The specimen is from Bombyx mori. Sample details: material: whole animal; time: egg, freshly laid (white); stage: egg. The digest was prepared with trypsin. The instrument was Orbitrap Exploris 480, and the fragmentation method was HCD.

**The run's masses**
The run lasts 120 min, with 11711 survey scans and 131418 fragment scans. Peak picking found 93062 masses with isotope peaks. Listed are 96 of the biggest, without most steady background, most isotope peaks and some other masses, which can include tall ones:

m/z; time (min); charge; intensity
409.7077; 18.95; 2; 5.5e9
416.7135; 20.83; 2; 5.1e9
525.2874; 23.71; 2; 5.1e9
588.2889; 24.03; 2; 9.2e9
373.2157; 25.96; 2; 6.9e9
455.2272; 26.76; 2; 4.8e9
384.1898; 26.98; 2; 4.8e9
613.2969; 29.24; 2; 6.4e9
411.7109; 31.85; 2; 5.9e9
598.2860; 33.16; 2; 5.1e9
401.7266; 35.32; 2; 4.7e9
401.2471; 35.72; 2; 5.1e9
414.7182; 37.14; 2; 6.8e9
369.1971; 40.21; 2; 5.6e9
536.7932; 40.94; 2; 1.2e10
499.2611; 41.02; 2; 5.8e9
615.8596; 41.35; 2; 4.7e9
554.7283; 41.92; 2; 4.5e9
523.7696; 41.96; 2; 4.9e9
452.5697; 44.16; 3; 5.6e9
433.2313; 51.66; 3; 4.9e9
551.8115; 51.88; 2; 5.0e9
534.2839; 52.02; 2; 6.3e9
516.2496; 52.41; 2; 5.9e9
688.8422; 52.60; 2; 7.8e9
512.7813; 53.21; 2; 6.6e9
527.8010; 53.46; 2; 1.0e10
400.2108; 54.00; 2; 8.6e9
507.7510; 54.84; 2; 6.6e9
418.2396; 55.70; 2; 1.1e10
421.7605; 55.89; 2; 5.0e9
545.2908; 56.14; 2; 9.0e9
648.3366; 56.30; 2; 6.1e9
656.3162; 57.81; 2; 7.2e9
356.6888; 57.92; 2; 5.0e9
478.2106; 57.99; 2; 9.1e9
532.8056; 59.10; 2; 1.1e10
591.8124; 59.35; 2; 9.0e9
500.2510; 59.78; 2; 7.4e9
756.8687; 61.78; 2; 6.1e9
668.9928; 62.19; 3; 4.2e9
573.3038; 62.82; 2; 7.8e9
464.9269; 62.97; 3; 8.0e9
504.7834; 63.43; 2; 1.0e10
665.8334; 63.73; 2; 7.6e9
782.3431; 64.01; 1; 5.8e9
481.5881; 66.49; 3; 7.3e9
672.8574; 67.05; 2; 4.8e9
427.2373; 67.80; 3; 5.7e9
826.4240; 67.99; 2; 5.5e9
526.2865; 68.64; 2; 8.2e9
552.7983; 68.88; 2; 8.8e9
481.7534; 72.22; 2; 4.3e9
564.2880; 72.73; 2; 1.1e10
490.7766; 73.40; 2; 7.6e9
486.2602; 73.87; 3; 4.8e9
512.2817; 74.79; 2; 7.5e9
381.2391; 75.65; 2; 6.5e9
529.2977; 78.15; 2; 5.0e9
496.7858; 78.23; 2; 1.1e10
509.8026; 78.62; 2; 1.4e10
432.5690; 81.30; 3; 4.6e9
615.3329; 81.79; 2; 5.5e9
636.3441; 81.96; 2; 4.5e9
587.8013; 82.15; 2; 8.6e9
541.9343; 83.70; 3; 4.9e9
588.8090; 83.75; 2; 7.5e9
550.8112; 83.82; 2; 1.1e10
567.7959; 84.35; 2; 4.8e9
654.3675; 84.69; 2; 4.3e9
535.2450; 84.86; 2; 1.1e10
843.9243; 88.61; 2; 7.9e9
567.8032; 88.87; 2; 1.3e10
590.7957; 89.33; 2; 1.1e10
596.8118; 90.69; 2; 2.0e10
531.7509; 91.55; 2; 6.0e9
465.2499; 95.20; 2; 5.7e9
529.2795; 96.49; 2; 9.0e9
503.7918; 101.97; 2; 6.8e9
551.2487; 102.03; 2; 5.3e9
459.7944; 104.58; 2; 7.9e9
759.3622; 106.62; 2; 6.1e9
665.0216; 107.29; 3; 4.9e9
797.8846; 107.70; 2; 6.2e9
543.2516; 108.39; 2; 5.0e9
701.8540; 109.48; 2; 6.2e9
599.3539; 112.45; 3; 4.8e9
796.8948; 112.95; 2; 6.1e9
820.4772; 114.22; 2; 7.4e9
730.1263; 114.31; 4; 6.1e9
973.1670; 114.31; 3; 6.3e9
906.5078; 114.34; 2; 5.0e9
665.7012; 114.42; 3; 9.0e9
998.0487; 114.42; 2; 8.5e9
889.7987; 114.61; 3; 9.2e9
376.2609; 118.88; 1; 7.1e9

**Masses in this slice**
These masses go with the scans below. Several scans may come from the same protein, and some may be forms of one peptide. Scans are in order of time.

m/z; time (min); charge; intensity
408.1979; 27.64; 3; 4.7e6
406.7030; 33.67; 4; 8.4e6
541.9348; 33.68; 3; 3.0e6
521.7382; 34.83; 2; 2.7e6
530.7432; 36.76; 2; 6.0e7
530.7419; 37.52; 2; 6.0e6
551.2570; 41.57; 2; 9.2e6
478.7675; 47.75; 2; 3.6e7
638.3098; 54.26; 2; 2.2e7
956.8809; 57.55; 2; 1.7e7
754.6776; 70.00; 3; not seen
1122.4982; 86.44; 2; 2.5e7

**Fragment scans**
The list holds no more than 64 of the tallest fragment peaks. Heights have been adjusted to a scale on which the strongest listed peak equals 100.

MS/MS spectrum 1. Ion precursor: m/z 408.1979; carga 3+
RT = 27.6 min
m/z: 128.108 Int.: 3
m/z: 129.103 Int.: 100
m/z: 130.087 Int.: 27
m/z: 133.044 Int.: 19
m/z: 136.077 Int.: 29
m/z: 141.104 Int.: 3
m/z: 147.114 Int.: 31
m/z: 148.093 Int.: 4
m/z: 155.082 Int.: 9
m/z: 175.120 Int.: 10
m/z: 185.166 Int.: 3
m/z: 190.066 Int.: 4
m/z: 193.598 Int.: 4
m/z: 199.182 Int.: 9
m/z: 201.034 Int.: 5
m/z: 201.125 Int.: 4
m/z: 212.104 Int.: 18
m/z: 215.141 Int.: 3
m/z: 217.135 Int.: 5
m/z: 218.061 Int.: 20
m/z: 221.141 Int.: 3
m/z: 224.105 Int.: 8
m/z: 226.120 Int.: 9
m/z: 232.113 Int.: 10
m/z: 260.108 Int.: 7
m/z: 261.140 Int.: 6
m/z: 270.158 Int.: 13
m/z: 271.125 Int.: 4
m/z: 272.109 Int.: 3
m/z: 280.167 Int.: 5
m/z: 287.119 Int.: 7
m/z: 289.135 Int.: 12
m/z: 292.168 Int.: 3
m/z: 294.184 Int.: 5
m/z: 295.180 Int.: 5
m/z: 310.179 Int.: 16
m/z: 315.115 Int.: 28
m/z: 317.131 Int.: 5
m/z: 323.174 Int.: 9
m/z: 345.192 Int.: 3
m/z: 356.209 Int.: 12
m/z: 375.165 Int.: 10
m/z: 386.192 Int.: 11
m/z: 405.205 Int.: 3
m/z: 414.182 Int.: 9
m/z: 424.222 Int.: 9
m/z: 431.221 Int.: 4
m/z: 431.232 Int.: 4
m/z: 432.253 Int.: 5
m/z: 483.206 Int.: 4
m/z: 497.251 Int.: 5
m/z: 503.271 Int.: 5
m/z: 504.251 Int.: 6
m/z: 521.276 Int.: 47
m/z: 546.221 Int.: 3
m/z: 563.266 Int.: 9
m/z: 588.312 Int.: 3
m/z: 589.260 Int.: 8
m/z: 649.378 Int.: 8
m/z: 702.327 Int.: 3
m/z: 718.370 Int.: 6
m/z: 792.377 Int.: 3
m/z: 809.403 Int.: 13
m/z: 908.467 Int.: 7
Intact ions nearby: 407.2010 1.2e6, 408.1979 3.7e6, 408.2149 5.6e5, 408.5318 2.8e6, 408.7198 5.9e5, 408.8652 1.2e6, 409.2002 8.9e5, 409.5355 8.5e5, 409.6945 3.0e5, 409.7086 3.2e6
Annotation: y1-H2O at 129.103 | y1-NH3 at 130.087 | Imm-C(cam) at 133.044 | Imm-Y at 136.077 | y1 at 147.114 | b2 at 155.082 | int(GC[+57.0215]-CO) at 190.066 | int(PN) at 212.104 | int(GC[+57.0215]) at 218.061 | int(C[+57.0215]V-CO) at 232.113 | int(C[+57.0215]V) at 260.108 | y4++ at 261.140 | a3 at 287.119 | int(C[+57.0215]K) at 289.135 | y2-H2O at 292.168 | y2 at 310.179 | b3 at 315.115 | int(GC[+57.0215]V) at 317.131 | y6++ at 405.205 | b4 at 414.182 | y3 at 424.222 | y4-NH3 at 504.251 | y4 at 521.276 | y9++ at 563.266 | y6-NH3 at 792.377 | y6 at 809.403 | y7 at 908.467
Best candidate: PGC[+57.0215]VC[+57.0215]KPNYK (99%)
Source protein: EGF-like domain-containing protein (A0A8R2QS72)

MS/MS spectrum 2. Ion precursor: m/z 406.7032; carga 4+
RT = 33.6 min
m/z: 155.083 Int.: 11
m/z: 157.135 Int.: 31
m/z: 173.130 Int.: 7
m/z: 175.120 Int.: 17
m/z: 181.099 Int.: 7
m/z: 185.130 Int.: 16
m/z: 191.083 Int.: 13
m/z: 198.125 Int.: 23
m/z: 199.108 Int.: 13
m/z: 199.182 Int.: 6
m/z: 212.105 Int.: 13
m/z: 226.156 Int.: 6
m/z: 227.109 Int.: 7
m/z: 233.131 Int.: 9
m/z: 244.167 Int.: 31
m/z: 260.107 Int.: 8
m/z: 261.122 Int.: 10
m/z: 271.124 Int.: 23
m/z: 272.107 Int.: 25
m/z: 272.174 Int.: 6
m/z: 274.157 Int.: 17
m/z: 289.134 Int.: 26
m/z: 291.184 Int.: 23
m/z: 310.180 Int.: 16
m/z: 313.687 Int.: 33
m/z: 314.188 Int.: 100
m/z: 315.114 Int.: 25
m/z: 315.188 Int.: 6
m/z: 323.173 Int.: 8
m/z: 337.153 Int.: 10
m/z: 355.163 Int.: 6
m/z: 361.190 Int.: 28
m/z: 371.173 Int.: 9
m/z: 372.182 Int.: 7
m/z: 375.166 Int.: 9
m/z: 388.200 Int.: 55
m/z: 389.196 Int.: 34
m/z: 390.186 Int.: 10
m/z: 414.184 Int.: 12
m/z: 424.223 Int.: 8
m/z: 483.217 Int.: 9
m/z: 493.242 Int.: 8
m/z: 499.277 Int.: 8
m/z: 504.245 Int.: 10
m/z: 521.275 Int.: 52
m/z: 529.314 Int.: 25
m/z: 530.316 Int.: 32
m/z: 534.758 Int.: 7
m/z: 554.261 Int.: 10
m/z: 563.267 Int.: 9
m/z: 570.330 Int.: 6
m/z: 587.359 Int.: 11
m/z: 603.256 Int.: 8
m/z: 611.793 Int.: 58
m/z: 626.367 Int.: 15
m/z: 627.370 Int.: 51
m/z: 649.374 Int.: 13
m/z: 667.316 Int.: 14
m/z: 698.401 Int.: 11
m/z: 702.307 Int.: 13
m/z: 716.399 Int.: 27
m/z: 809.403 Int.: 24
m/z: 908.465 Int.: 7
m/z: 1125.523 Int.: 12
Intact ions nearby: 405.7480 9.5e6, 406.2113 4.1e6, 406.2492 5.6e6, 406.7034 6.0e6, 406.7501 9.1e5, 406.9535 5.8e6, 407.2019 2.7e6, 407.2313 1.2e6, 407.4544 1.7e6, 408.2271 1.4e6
Against scan 1, this peptide measures about 401.21 Da heavier. Recurring here: that scan's y2, y3, y4, y6, y7 and y9++.
Annotation: y2 at 310.180 | int(PGC[+57.0215]) at 315.114 | int(PGC[+57.0215]V) at 414.184 | y3 at 424.223 | b12+++ at 493.242 | b4 at 499.277 | y12+++ at 504.245 | y4 at 521.275 | y8++ at 534.758 | y9++ at 563.267 | y10++ at 611.793 | y5 at 649.374 | y6 at 809.403 | y7 at 908.465 | y9 at 1125.523
Best candidate: LC[+57.0215]KPGC[+57.0215]VC[+57.0215]KPNYK (99%)
Source protein: EGF-like domain-containing protein (A0A8R2QS72)

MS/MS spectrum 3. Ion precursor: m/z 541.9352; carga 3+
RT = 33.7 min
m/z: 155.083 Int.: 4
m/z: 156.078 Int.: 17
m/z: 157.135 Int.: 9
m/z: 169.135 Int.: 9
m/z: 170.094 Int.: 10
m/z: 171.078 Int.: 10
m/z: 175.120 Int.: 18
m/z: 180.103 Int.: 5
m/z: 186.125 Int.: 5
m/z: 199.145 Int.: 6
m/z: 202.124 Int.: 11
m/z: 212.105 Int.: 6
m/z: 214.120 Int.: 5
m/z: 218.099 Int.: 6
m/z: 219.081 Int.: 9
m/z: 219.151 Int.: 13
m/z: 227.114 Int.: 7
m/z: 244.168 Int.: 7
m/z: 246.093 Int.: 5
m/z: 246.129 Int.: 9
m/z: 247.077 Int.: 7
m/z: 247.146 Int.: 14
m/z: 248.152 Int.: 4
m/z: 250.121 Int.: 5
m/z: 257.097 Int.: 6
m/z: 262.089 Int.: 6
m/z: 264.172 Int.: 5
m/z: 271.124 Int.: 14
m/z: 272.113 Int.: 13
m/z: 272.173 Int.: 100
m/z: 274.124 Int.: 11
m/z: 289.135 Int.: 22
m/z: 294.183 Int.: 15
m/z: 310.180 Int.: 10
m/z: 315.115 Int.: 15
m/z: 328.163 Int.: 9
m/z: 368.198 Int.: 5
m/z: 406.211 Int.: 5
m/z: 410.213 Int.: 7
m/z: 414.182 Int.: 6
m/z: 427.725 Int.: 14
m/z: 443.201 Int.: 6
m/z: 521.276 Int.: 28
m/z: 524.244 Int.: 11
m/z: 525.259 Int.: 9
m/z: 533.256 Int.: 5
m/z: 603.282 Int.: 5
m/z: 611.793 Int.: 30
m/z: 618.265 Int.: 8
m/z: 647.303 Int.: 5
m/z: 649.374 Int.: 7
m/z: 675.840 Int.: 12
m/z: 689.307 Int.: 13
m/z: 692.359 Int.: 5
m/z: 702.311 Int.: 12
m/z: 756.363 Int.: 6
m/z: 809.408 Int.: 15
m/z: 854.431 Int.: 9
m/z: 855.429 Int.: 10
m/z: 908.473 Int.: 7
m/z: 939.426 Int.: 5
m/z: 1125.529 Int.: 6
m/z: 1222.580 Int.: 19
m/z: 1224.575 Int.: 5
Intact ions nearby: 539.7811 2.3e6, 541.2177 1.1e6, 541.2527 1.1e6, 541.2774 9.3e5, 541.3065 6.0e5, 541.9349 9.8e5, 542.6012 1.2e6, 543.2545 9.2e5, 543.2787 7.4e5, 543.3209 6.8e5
The same neutral mass as scan 2, in a different charge state and at about the same time. Recurring here: scan 2's y2, y4, y5, y6, y7, y9 and y10++.
Annotation: a2 at 246.129 | b2 at 274.124 | y2 at 310.180 | int(PGC[+57.0215]) at 315.115 | y3-H2O at 406.211 | int(PGC[+57.0215]V) at 414.182 | y4 at 521.276 | y10-NH3++ at 603.282 | y10++ at 611.793 | y5 at 649.374 | y11++ at 675.840 | int(PGC[+57.0215]VC[+57.0215]K) at 702.311 | y6 at 809.408 | y7 at 908.473 | y9 at 1125.529 | y10 at 1222.580
Best candidate: LC[+57.0215]KPGC[+57.0215]VC[+57.0215]KPNYK (99%)
Source protein: EGF-like domain-containing protein (A0A8R2QS72)

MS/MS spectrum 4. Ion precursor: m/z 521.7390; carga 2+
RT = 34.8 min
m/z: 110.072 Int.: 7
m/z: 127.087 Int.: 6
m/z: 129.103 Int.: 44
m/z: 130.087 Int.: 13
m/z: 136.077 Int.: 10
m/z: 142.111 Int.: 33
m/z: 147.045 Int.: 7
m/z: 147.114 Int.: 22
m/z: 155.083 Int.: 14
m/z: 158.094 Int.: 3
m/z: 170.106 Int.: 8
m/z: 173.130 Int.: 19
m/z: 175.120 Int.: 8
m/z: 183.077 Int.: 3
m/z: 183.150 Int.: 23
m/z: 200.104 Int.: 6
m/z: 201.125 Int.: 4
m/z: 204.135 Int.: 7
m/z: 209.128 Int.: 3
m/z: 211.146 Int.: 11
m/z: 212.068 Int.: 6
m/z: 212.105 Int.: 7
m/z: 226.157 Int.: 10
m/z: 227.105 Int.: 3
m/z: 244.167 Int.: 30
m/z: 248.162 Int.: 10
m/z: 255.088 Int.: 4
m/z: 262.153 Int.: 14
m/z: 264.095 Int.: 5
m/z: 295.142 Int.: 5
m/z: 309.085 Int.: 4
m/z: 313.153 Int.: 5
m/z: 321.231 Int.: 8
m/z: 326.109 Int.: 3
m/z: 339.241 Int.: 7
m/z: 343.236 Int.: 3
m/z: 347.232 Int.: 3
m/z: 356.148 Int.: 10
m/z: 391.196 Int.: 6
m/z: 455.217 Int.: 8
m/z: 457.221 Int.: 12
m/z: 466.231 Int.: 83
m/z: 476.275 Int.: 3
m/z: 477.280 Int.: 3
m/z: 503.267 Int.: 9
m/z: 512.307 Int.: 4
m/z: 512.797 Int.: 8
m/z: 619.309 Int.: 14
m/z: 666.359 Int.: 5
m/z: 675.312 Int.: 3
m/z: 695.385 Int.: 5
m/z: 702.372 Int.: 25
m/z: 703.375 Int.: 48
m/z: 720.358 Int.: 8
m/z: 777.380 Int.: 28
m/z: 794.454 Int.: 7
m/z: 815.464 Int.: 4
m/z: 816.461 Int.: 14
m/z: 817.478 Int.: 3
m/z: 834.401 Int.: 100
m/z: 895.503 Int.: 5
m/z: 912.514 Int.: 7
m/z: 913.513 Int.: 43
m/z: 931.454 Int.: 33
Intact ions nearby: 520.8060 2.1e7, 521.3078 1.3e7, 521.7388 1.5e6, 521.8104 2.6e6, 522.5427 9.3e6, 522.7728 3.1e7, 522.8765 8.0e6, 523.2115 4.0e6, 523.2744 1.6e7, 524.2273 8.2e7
Annotation: y1-H2O at 129.103 | y1-NH3 at 130.087 | y1 at 147.114 | b2-NH3 at 212.068 | y2-H2O at 226.157 | y2 at 244.167 | b3-NH3 at 309.085 | b3 at 326.109 | y3 at 343.236 | y4 at 503.267
Best candidate: NNN[-17.0265]DVC[+57.0215]VPK (15%); or N[-17.0265]NNDVC[+57.0215]VPK (10%); or NN[-17.0265]NDVC[+57.0215]VPK (10%); or something else (65%)
The doubt is over which residue is modified.
Source protein: EGF-like domain-containing protein (A0A8R2QS72), if the peptide is right

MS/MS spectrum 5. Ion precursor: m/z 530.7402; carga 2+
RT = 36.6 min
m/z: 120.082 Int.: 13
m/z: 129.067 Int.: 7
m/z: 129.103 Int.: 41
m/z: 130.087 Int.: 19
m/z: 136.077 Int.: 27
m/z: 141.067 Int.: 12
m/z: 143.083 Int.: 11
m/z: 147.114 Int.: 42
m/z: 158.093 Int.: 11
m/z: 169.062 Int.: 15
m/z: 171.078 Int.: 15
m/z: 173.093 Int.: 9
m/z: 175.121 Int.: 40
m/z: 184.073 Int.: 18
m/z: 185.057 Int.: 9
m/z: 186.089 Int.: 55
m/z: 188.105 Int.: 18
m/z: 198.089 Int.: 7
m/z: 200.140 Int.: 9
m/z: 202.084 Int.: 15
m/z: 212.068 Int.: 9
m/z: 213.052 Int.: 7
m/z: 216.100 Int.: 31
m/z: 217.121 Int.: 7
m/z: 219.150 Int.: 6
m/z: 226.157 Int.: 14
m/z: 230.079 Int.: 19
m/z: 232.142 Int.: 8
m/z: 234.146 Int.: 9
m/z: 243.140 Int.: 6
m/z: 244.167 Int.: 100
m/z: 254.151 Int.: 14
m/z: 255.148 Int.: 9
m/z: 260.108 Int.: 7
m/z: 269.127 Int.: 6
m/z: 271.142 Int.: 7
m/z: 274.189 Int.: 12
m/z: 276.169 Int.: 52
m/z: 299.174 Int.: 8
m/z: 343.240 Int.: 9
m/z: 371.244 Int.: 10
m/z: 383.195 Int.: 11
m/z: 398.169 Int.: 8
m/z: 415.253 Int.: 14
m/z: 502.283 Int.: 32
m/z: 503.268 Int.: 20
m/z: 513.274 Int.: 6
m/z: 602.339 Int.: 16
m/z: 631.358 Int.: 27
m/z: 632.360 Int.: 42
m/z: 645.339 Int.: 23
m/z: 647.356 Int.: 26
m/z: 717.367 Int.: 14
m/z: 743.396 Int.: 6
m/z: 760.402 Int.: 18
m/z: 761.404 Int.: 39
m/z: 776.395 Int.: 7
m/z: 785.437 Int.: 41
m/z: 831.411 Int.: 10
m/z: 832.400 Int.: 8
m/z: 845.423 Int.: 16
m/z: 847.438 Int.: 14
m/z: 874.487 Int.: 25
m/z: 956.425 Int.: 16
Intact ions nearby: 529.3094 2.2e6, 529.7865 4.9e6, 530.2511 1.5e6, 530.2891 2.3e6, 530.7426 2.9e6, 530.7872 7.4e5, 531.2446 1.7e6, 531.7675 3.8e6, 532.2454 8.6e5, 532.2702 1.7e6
Annotation: y1-H2O at 129.103 | y1-NH3 at 130.087 | y1 at 147.114 | a2 at 202.084 | b2-H2O at 212.068 | b2-NH3 at 213.052 | y2-H2O at 226.157 | b2 at 230.079 | y2 at 244.167 | y3 at 343.240 | y4 at 503.268 | y5 at 602.339 | y6 at 717.367 | y7 at 831.411
Best candidate: N[+0.9840]NNDVC[+57.0215]VPK (50%); or NN[+0.9840]NDVC[+57.0215]VPK (40%)
The doubt is over which residue is modified.
Source protein: EGF-like domain-containing protein (A0A8R2QS72)

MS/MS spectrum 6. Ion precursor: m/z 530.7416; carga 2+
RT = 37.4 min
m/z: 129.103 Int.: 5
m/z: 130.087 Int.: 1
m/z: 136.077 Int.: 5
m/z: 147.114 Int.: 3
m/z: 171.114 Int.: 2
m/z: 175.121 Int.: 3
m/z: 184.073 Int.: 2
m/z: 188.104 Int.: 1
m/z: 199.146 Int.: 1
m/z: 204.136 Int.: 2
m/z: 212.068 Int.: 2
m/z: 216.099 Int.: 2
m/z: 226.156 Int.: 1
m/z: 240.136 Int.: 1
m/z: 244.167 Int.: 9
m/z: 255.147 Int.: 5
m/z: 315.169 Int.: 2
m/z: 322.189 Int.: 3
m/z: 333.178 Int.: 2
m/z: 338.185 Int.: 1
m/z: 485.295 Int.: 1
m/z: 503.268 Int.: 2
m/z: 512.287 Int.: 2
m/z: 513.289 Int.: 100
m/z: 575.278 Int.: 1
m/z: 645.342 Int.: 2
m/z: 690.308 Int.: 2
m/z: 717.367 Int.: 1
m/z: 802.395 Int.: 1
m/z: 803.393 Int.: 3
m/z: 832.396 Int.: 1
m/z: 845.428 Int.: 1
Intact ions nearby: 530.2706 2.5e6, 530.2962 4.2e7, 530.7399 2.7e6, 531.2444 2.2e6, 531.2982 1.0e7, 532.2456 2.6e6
Annotation: y1-H2O at 129.103 | y1-NH3 at 130.087 | y1 at 147.114 | b2-NH3 at 212.068 | y2-H2O at 226.156 | y2 at 244.167 | y4 at 503.268 | y6 at 717.367 | y7 at 832.396
Best candidate: NNN[+0.9840]DVC[+57.0215]VPK (85%); or something else (15%)
Source protein: EGF-like domain-containing protein (A0A8R2QS72)

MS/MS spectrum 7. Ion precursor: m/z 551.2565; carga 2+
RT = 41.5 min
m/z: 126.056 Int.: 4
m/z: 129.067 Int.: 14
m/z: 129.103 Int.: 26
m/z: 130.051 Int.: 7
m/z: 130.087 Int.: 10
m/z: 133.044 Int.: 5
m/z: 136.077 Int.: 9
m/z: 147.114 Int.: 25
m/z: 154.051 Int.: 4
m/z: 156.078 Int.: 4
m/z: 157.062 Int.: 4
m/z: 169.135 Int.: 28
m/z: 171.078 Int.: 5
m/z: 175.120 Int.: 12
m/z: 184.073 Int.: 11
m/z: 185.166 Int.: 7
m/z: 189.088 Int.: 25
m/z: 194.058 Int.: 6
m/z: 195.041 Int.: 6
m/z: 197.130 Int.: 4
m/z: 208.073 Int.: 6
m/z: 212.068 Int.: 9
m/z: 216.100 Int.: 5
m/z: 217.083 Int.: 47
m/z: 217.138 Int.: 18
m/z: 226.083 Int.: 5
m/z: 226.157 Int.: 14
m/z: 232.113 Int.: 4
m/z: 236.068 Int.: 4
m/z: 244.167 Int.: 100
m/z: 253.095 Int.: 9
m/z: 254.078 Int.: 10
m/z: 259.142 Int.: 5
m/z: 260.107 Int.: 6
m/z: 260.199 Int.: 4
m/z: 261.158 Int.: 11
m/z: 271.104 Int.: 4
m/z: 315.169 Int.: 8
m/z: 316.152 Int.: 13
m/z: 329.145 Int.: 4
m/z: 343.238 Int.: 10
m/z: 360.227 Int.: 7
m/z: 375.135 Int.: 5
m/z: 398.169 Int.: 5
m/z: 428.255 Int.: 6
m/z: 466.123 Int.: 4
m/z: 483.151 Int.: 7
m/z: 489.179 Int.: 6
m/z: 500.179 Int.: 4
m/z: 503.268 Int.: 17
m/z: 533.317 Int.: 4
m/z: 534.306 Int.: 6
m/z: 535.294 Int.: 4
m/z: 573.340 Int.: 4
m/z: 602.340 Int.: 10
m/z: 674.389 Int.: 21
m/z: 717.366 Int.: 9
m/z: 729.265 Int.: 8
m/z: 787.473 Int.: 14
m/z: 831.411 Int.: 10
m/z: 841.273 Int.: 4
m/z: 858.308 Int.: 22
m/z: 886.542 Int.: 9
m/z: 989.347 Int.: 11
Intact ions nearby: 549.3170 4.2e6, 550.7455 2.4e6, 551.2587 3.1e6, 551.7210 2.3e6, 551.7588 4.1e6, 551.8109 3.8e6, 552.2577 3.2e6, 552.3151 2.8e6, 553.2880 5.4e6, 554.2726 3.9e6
Compared with scan 6, this peptide measures about 41.03 Da heavier. Recurring here: that scan's y1, y2, y4 and y6.
Annotation: a1 at 129.067 | y1-H2O at 129.103 | y1-NH3 at 130.087 | Imm-C(cam) at 133.044 | y1 at 147.114 | b1 at 157.062 | y2-H2O at 226.157 | y2 at 244.167 | b2-H2O at 253.095 | b2-NH3 at 254.078 | b2 at 271.104 | y3 at 343.238 | int(DVC[+57.0215]) at 375.135 | b4-NH3 at 483.151 | int(NDVC[+57.0215]) at 489.179 | b4 at 500.179 | y4 at 503.268 | y5 at 602.340 | y6 at 717.366 | y7 at 831.411
Best candidate: [+42.0106]-NNNDVC[+57.0215]VPK (90%)
Source protein: EGF-like domain-containing protein (A0A8R2QS72)

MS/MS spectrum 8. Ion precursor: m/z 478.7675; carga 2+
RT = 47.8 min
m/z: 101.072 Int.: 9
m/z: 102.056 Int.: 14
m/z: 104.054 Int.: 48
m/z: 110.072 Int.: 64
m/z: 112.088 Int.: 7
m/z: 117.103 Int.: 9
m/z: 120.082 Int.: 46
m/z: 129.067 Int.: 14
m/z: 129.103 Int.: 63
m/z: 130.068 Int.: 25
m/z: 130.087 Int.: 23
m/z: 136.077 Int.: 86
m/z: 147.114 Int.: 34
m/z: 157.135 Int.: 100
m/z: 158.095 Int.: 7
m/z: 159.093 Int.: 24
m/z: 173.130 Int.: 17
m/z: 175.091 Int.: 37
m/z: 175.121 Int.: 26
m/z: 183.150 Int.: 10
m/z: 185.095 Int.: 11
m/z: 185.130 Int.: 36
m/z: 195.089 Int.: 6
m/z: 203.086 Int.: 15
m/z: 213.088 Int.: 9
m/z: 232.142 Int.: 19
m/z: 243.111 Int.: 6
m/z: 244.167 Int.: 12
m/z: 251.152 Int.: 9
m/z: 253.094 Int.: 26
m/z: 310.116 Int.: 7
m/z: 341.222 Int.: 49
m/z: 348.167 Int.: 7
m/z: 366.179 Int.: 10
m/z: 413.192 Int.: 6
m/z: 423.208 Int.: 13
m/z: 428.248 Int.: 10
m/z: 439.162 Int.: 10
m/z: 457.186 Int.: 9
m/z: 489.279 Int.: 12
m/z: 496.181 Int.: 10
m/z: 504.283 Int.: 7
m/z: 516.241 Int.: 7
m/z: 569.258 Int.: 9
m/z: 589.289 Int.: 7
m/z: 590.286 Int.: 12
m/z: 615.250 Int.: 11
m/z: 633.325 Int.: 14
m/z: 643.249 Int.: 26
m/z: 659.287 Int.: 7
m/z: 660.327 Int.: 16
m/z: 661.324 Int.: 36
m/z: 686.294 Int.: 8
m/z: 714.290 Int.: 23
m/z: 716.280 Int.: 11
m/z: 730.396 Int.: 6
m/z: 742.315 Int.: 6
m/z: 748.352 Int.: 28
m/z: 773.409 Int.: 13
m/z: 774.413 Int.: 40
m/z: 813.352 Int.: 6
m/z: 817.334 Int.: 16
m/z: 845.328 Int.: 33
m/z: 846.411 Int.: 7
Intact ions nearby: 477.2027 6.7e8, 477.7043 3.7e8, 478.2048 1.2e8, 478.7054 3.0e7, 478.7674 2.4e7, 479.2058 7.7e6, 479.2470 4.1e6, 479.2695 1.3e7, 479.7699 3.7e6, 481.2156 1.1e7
Annotation: y1-H2O at 129.103 | y1-NH3 at 130.087 | y1 at 147.114 | a2 at 157.135 | b2 at 185.130 | y2 at 244.167 | y3 at 341.222
Best candidate: AIIAC[+57.0215]SPPK (98%)
Source protein: EGF-like domain-containing protein (A0A8R2QS72)

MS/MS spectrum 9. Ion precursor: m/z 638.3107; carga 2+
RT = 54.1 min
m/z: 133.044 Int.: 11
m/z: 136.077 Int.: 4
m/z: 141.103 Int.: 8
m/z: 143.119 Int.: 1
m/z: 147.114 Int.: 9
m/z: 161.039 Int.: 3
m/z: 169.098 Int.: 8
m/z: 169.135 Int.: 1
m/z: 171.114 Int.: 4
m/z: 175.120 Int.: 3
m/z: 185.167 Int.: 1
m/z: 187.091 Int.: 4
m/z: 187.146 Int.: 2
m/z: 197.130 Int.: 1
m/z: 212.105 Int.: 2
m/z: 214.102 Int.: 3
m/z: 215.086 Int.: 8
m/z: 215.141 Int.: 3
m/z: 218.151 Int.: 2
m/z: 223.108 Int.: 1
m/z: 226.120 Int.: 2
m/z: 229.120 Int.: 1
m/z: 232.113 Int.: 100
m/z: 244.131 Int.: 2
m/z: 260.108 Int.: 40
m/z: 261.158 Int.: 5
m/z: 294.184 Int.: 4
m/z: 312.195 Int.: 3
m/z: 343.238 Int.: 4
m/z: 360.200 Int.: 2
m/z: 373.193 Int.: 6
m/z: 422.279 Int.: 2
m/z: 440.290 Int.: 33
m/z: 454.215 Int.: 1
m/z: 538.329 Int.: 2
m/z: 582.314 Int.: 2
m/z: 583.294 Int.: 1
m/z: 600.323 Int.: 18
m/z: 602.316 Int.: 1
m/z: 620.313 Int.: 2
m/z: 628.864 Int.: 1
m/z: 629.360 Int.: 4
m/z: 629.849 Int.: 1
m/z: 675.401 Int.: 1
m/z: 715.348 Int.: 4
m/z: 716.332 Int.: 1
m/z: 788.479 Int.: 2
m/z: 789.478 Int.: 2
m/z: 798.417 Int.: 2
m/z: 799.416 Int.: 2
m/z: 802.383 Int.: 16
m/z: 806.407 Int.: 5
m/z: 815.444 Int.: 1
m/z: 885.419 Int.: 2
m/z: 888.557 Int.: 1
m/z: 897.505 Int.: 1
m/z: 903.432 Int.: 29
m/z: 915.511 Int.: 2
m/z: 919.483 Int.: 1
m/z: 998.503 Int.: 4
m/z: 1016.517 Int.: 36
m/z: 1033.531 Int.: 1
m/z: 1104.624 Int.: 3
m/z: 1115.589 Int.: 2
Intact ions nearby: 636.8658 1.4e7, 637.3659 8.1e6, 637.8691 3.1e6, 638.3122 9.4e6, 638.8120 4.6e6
Annotation: a1 at 133.044 | y1 at 147.114 | int(PV-CO) at 169.135 | int(LT-CO) at 187.146 | int(PV) at 197.130 | int(LT) at 215.141 | a2 at 232.113 | b2 at 260.108 | int(PPV) at 294.184 | y3 at 343.238 | b3 at 373.193 | y4-H2O at 422.279 | y4 at 440.290 | int(C[+57.0215]PPV) at 454.215 | y5-NH3 at 583.294 | y5 at 600.323 | y6 at 715.348 | y7 at 802.383 | y8-H2O at 885.419 | y8 at 903.432 | y9-H2O at 998.503 | y9 at 1016.517 | y10 at 1115.589
Best candidate: C[+57.0215]VLTSDC[+57.0215]PPVK (99%)
Source protein: EGF-like domain-containing protein (A0A8R2QS72)

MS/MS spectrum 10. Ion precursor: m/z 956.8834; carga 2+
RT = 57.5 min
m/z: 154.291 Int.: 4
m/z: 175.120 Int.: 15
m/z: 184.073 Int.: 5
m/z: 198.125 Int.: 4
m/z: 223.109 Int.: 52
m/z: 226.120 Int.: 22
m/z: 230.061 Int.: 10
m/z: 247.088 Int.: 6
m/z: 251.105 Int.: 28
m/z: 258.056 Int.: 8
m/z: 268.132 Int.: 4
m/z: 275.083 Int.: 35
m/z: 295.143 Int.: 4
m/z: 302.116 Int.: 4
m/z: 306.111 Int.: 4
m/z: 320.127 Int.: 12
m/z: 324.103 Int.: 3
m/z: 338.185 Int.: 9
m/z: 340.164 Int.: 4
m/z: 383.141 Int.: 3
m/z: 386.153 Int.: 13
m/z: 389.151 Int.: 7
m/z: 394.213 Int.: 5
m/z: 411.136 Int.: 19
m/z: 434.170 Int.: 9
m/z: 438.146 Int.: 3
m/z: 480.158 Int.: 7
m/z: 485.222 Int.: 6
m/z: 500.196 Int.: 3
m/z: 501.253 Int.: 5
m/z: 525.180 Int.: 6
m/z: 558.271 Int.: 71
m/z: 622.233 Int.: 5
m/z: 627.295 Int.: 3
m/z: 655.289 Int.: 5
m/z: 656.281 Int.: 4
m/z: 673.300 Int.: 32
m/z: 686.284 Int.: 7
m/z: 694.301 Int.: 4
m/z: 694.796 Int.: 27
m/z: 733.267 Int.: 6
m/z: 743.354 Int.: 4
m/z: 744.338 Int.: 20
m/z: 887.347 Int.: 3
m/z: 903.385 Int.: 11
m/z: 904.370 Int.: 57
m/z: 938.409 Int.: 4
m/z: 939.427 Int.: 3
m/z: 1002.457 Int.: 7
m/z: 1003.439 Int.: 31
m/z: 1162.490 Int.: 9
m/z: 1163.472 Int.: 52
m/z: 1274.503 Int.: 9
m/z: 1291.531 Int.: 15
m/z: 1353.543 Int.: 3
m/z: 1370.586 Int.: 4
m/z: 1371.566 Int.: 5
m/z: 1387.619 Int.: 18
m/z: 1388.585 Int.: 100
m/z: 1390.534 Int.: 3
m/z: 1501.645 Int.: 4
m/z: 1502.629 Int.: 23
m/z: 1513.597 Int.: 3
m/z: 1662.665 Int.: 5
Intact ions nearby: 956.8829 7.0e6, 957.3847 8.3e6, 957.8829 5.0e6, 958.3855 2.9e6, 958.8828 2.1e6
Annotation: y1 at 175.120 | int(PQ-CO) at 198.125 | a2 at 223.109 | int(PQ) at 226.120 | int(C[+57.0215]N-CO) at 247.088 | b2 at 251.105 | int(C[+57.0215]N) at 275.083 | int(YC[+57.0215]) at 324.103 | y2 at 338.185 | int(NPQ) at 340.164 | a3 at 383.141 | int(PQC[+57.0215]) at 386.153 | b3 at 411.136 | int(YC[+57.0215]N) at 438.146 | int(PQC[+57.0215]V) at 485.222 | int(C[+57.0215]NPQ) at 500.196 | y3 at 501.253 | b4 at 525.180 | y4 at 558.271 | b5 at 622.233 | y5 at 673.300 | y11-NH3++ at 686.284 | y11++ at 694.796 | b6-NH3 at 733.267 | y6 at 744.338 | y7-NH3 at 887.347 | y7 at 904.370 | y8 at 1003.439 | y9 at 1163.472 | y10-NH3 at 1274.503 | y10 at 1291.531 | y11-NH3 at 1371.566 | y11 at 1388.585 | y12 at 1502.629 | y13 at 1662.665
Best candidate: SYC[+57.0215]NPQC[+57.0215]VC[+57.0215]AN[+0.9840]GYYR (99%)
Source protein: EGF-like domain-containing protein (A0A8R2QS72)

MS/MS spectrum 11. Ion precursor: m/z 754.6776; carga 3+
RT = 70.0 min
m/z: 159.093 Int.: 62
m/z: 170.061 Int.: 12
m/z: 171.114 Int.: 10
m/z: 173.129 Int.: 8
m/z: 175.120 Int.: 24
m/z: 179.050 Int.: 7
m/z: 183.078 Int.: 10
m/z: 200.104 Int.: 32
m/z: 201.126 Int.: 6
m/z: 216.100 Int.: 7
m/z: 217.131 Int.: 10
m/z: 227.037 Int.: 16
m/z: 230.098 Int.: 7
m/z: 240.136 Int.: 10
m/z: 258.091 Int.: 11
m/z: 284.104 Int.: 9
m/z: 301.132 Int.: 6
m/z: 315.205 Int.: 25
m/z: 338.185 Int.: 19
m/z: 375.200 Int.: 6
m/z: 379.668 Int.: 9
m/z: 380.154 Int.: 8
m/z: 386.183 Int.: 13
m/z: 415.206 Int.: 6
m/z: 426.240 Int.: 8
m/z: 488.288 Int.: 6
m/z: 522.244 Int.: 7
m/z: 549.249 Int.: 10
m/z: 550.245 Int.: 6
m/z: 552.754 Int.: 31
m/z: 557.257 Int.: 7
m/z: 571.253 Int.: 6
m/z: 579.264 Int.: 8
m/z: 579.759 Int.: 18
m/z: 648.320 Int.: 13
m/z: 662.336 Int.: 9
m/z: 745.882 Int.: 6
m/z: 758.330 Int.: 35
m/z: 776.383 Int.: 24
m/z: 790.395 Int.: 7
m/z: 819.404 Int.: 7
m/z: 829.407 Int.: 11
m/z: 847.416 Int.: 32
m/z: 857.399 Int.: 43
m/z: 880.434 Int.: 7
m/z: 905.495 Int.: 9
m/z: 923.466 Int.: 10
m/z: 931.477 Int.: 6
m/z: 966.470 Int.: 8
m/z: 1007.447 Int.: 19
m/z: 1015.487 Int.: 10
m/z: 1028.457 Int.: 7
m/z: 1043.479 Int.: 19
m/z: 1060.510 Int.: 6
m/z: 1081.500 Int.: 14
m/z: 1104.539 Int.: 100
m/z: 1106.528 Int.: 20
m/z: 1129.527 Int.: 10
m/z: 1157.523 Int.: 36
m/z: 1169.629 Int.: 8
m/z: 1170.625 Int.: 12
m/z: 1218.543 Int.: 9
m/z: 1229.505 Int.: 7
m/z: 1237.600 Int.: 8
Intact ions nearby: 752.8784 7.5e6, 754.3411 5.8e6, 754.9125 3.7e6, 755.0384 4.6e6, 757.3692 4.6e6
Annotation: Imm-W at 159.093 | y1 at 175.120 | int(AQ) at 200.104 | int(PC[+57.0215]-CO) at 230.098 | int(PC[+57.0215]) at 258.091 | int(WN) at 301.132 | y3 at 375.200 | b6++ at 379.668 | y7-H2O++ at 415.206 | y4 at 488.288 | b8++ at 522.244 | y9++ at 552.754 | b9++ at 579.264 | y5 at 648.320 | b6 at 758.330 | y6 at 776.383 | y7-H2O at 829.407 | y7 at 847.416 | b7 at 857.399 | y8 at 1007.447 | a8 at 1015.487 | b8 at 1043.479 | a9 at 1129.527 | b9 at 1157.523 | y10 at 1218.543
Best candidate: C[+57.0215]TRPNEVWNPC[+57.0215]AQC[+57.0215]LAER selected as M+1 (99%)
Source protein: EGF-like domain-containing protein (A0A8R2QS72)

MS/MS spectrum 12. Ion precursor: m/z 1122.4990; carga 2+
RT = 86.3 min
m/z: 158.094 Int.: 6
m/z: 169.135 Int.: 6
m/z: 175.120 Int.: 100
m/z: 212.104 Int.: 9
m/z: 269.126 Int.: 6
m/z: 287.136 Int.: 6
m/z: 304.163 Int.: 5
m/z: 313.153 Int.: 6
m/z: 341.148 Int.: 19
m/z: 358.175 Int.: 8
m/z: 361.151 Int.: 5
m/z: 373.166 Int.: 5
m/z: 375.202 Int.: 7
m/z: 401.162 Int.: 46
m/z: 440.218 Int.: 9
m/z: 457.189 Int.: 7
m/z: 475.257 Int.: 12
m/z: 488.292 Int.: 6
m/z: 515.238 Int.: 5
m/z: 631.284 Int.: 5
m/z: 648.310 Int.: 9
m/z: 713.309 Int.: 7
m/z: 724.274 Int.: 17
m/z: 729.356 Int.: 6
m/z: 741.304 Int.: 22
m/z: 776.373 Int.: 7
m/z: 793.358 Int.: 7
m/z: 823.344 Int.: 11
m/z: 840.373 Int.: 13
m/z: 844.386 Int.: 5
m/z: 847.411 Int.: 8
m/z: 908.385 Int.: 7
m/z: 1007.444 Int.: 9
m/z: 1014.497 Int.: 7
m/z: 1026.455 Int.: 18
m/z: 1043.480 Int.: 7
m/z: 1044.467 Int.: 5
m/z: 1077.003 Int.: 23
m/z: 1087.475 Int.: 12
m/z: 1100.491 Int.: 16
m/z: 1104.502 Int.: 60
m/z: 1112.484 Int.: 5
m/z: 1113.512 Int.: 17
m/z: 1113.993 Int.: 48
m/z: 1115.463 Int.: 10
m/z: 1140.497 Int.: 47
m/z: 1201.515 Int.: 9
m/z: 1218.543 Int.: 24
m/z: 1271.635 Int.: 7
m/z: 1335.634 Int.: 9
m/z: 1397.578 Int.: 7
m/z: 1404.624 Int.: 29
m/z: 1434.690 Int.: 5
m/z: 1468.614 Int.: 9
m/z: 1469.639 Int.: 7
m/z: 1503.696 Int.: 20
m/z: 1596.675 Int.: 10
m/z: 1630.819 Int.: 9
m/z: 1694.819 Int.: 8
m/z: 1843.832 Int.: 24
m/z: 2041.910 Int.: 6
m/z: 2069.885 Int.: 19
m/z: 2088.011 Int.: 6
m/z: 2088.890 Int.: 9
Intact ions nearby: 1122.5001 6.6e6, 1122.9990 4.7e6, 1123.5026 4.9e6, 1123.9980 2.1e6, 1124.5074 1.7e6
Annotation: y1-NH3 at 158.094 | y1 at 175.120 | int(PN) at 212.104 | y2-NH3 at 287.136 | y2 at 304.163 | int(PNE) at 341.148 | y3-NH3 at 358.175 | a3 at 373.166 | y3 at 375.202 | b3 at 401.162 | int(PNEV) at 440.218 | int(PC[+57.0215]AQ) at 457.189 | y4 at 488.292 | y5-NH3 at 631.284 | y5 at 648.310 | a6 at 713.309 | b6-NH3 at 724.274 | b6 at 741.304 | y6 at 776.373 | b7-NH3 at 823.344 | b7 at 840.373 | y7 at 847.411 | y8 at 1007.444 | b8 at 1026.455 | y9-NH3 at 1087.475 | y9 at 1104.502 | precursor-NH3++ at 1113.993 | b9 at 1140.497 | y10-NH3 at 1201.515 | y10 at 1218.543 | b11 at 1397.578 | y11 at 1404.624 | b12 at 1468.614 | y12 at 1503.696 | b13 at 1596.675 | y15 at 1843.832 | b17 at 2069.885
Best candidate: C[+39.9949]TRPNEVWNPC[+57.0215]AQC[+57.0215]LAER (70%); or something else (30%)
Source protein: EGF-like domain-containing protein (A0A8R2QS72), if the peptide is right

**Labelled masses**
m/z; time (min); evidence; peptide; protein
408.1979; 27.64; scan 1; PGC[+57.0215]VC[+57.0215]KPNYK; EGF-like domain-containing protein (A0A8R2QS72)
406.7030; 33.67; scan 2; LC[+57.0215]KPGC[+57.0215]VC[+57.0215]KPNYK; EGF-like domain-containing protein (A0A8R2QS72)
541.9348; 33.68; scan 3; LC[+57.0215]KPGC[+57.0215]VC[+57.0215]KPNYK; EGF-like domain-containing protein (A0A8R2QS72)
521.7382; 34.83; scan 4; NNN[-17.0265]DVC[+57.0215]VPK (only a guess); EGF-like domain-containing protein (A0A8R2QS72), if the peptide is right
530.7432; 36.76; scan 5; N[+0.9840]NNDVC[+57.0215]VPK (site uncertain); EGF-like domain-containing protein (A0A8R2QS72)
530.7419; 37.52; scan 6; NNN[+0.9840]DVC[+57.0215]VPK; EGF-like domain-containing protein (A0A8R2QS72)
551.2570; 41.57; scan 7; [+42.0106]-NNNDVC[+57.0215]VPK; EGF-like domain-containing protein (A0A8R2QS72)
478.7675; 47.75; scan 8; AIIAC[+57.0215]SPPK; EGF-like domain-containing protein (A0A8R2QS72)
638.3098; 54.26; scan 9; C[+57.0215]VLTSDC[+57.0215]PPVK; EGF-like domain-containing protein (A0A8R2QS72)
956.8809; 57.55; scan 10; SYC[+57.0215]NPQC[+57.0215]VC[+57.0215]AN[+0.9840]GYYR; EGF-like domain-containing protein (A0A8R2QS72)
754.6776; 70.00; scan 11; C[+57.0215]TRPNEVWNPC[+57.0215]AQC[+57.0215]LAER selected as M+1; EGF-like domain-containing protein (A0A8R2QS72)
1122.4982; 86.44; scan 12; C[+39.9949]TRPNEVWNPC[+57.0215]AQC[+57.0215]LAER (uncertain); EGF-like domain-containing protein (A0A8R2QS72), if the peptide is right

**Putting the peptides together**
- Scans 1, 2, 3, 5, 6, 7, 8, 9, 10 and 11: 7 peptides of EGF-like domain-containing protein (A0A8R2QS72). These scans cover residues 50-71, 80-108 and 126-149 of its 2411 residues. Scans 4 and 12 may belong here too.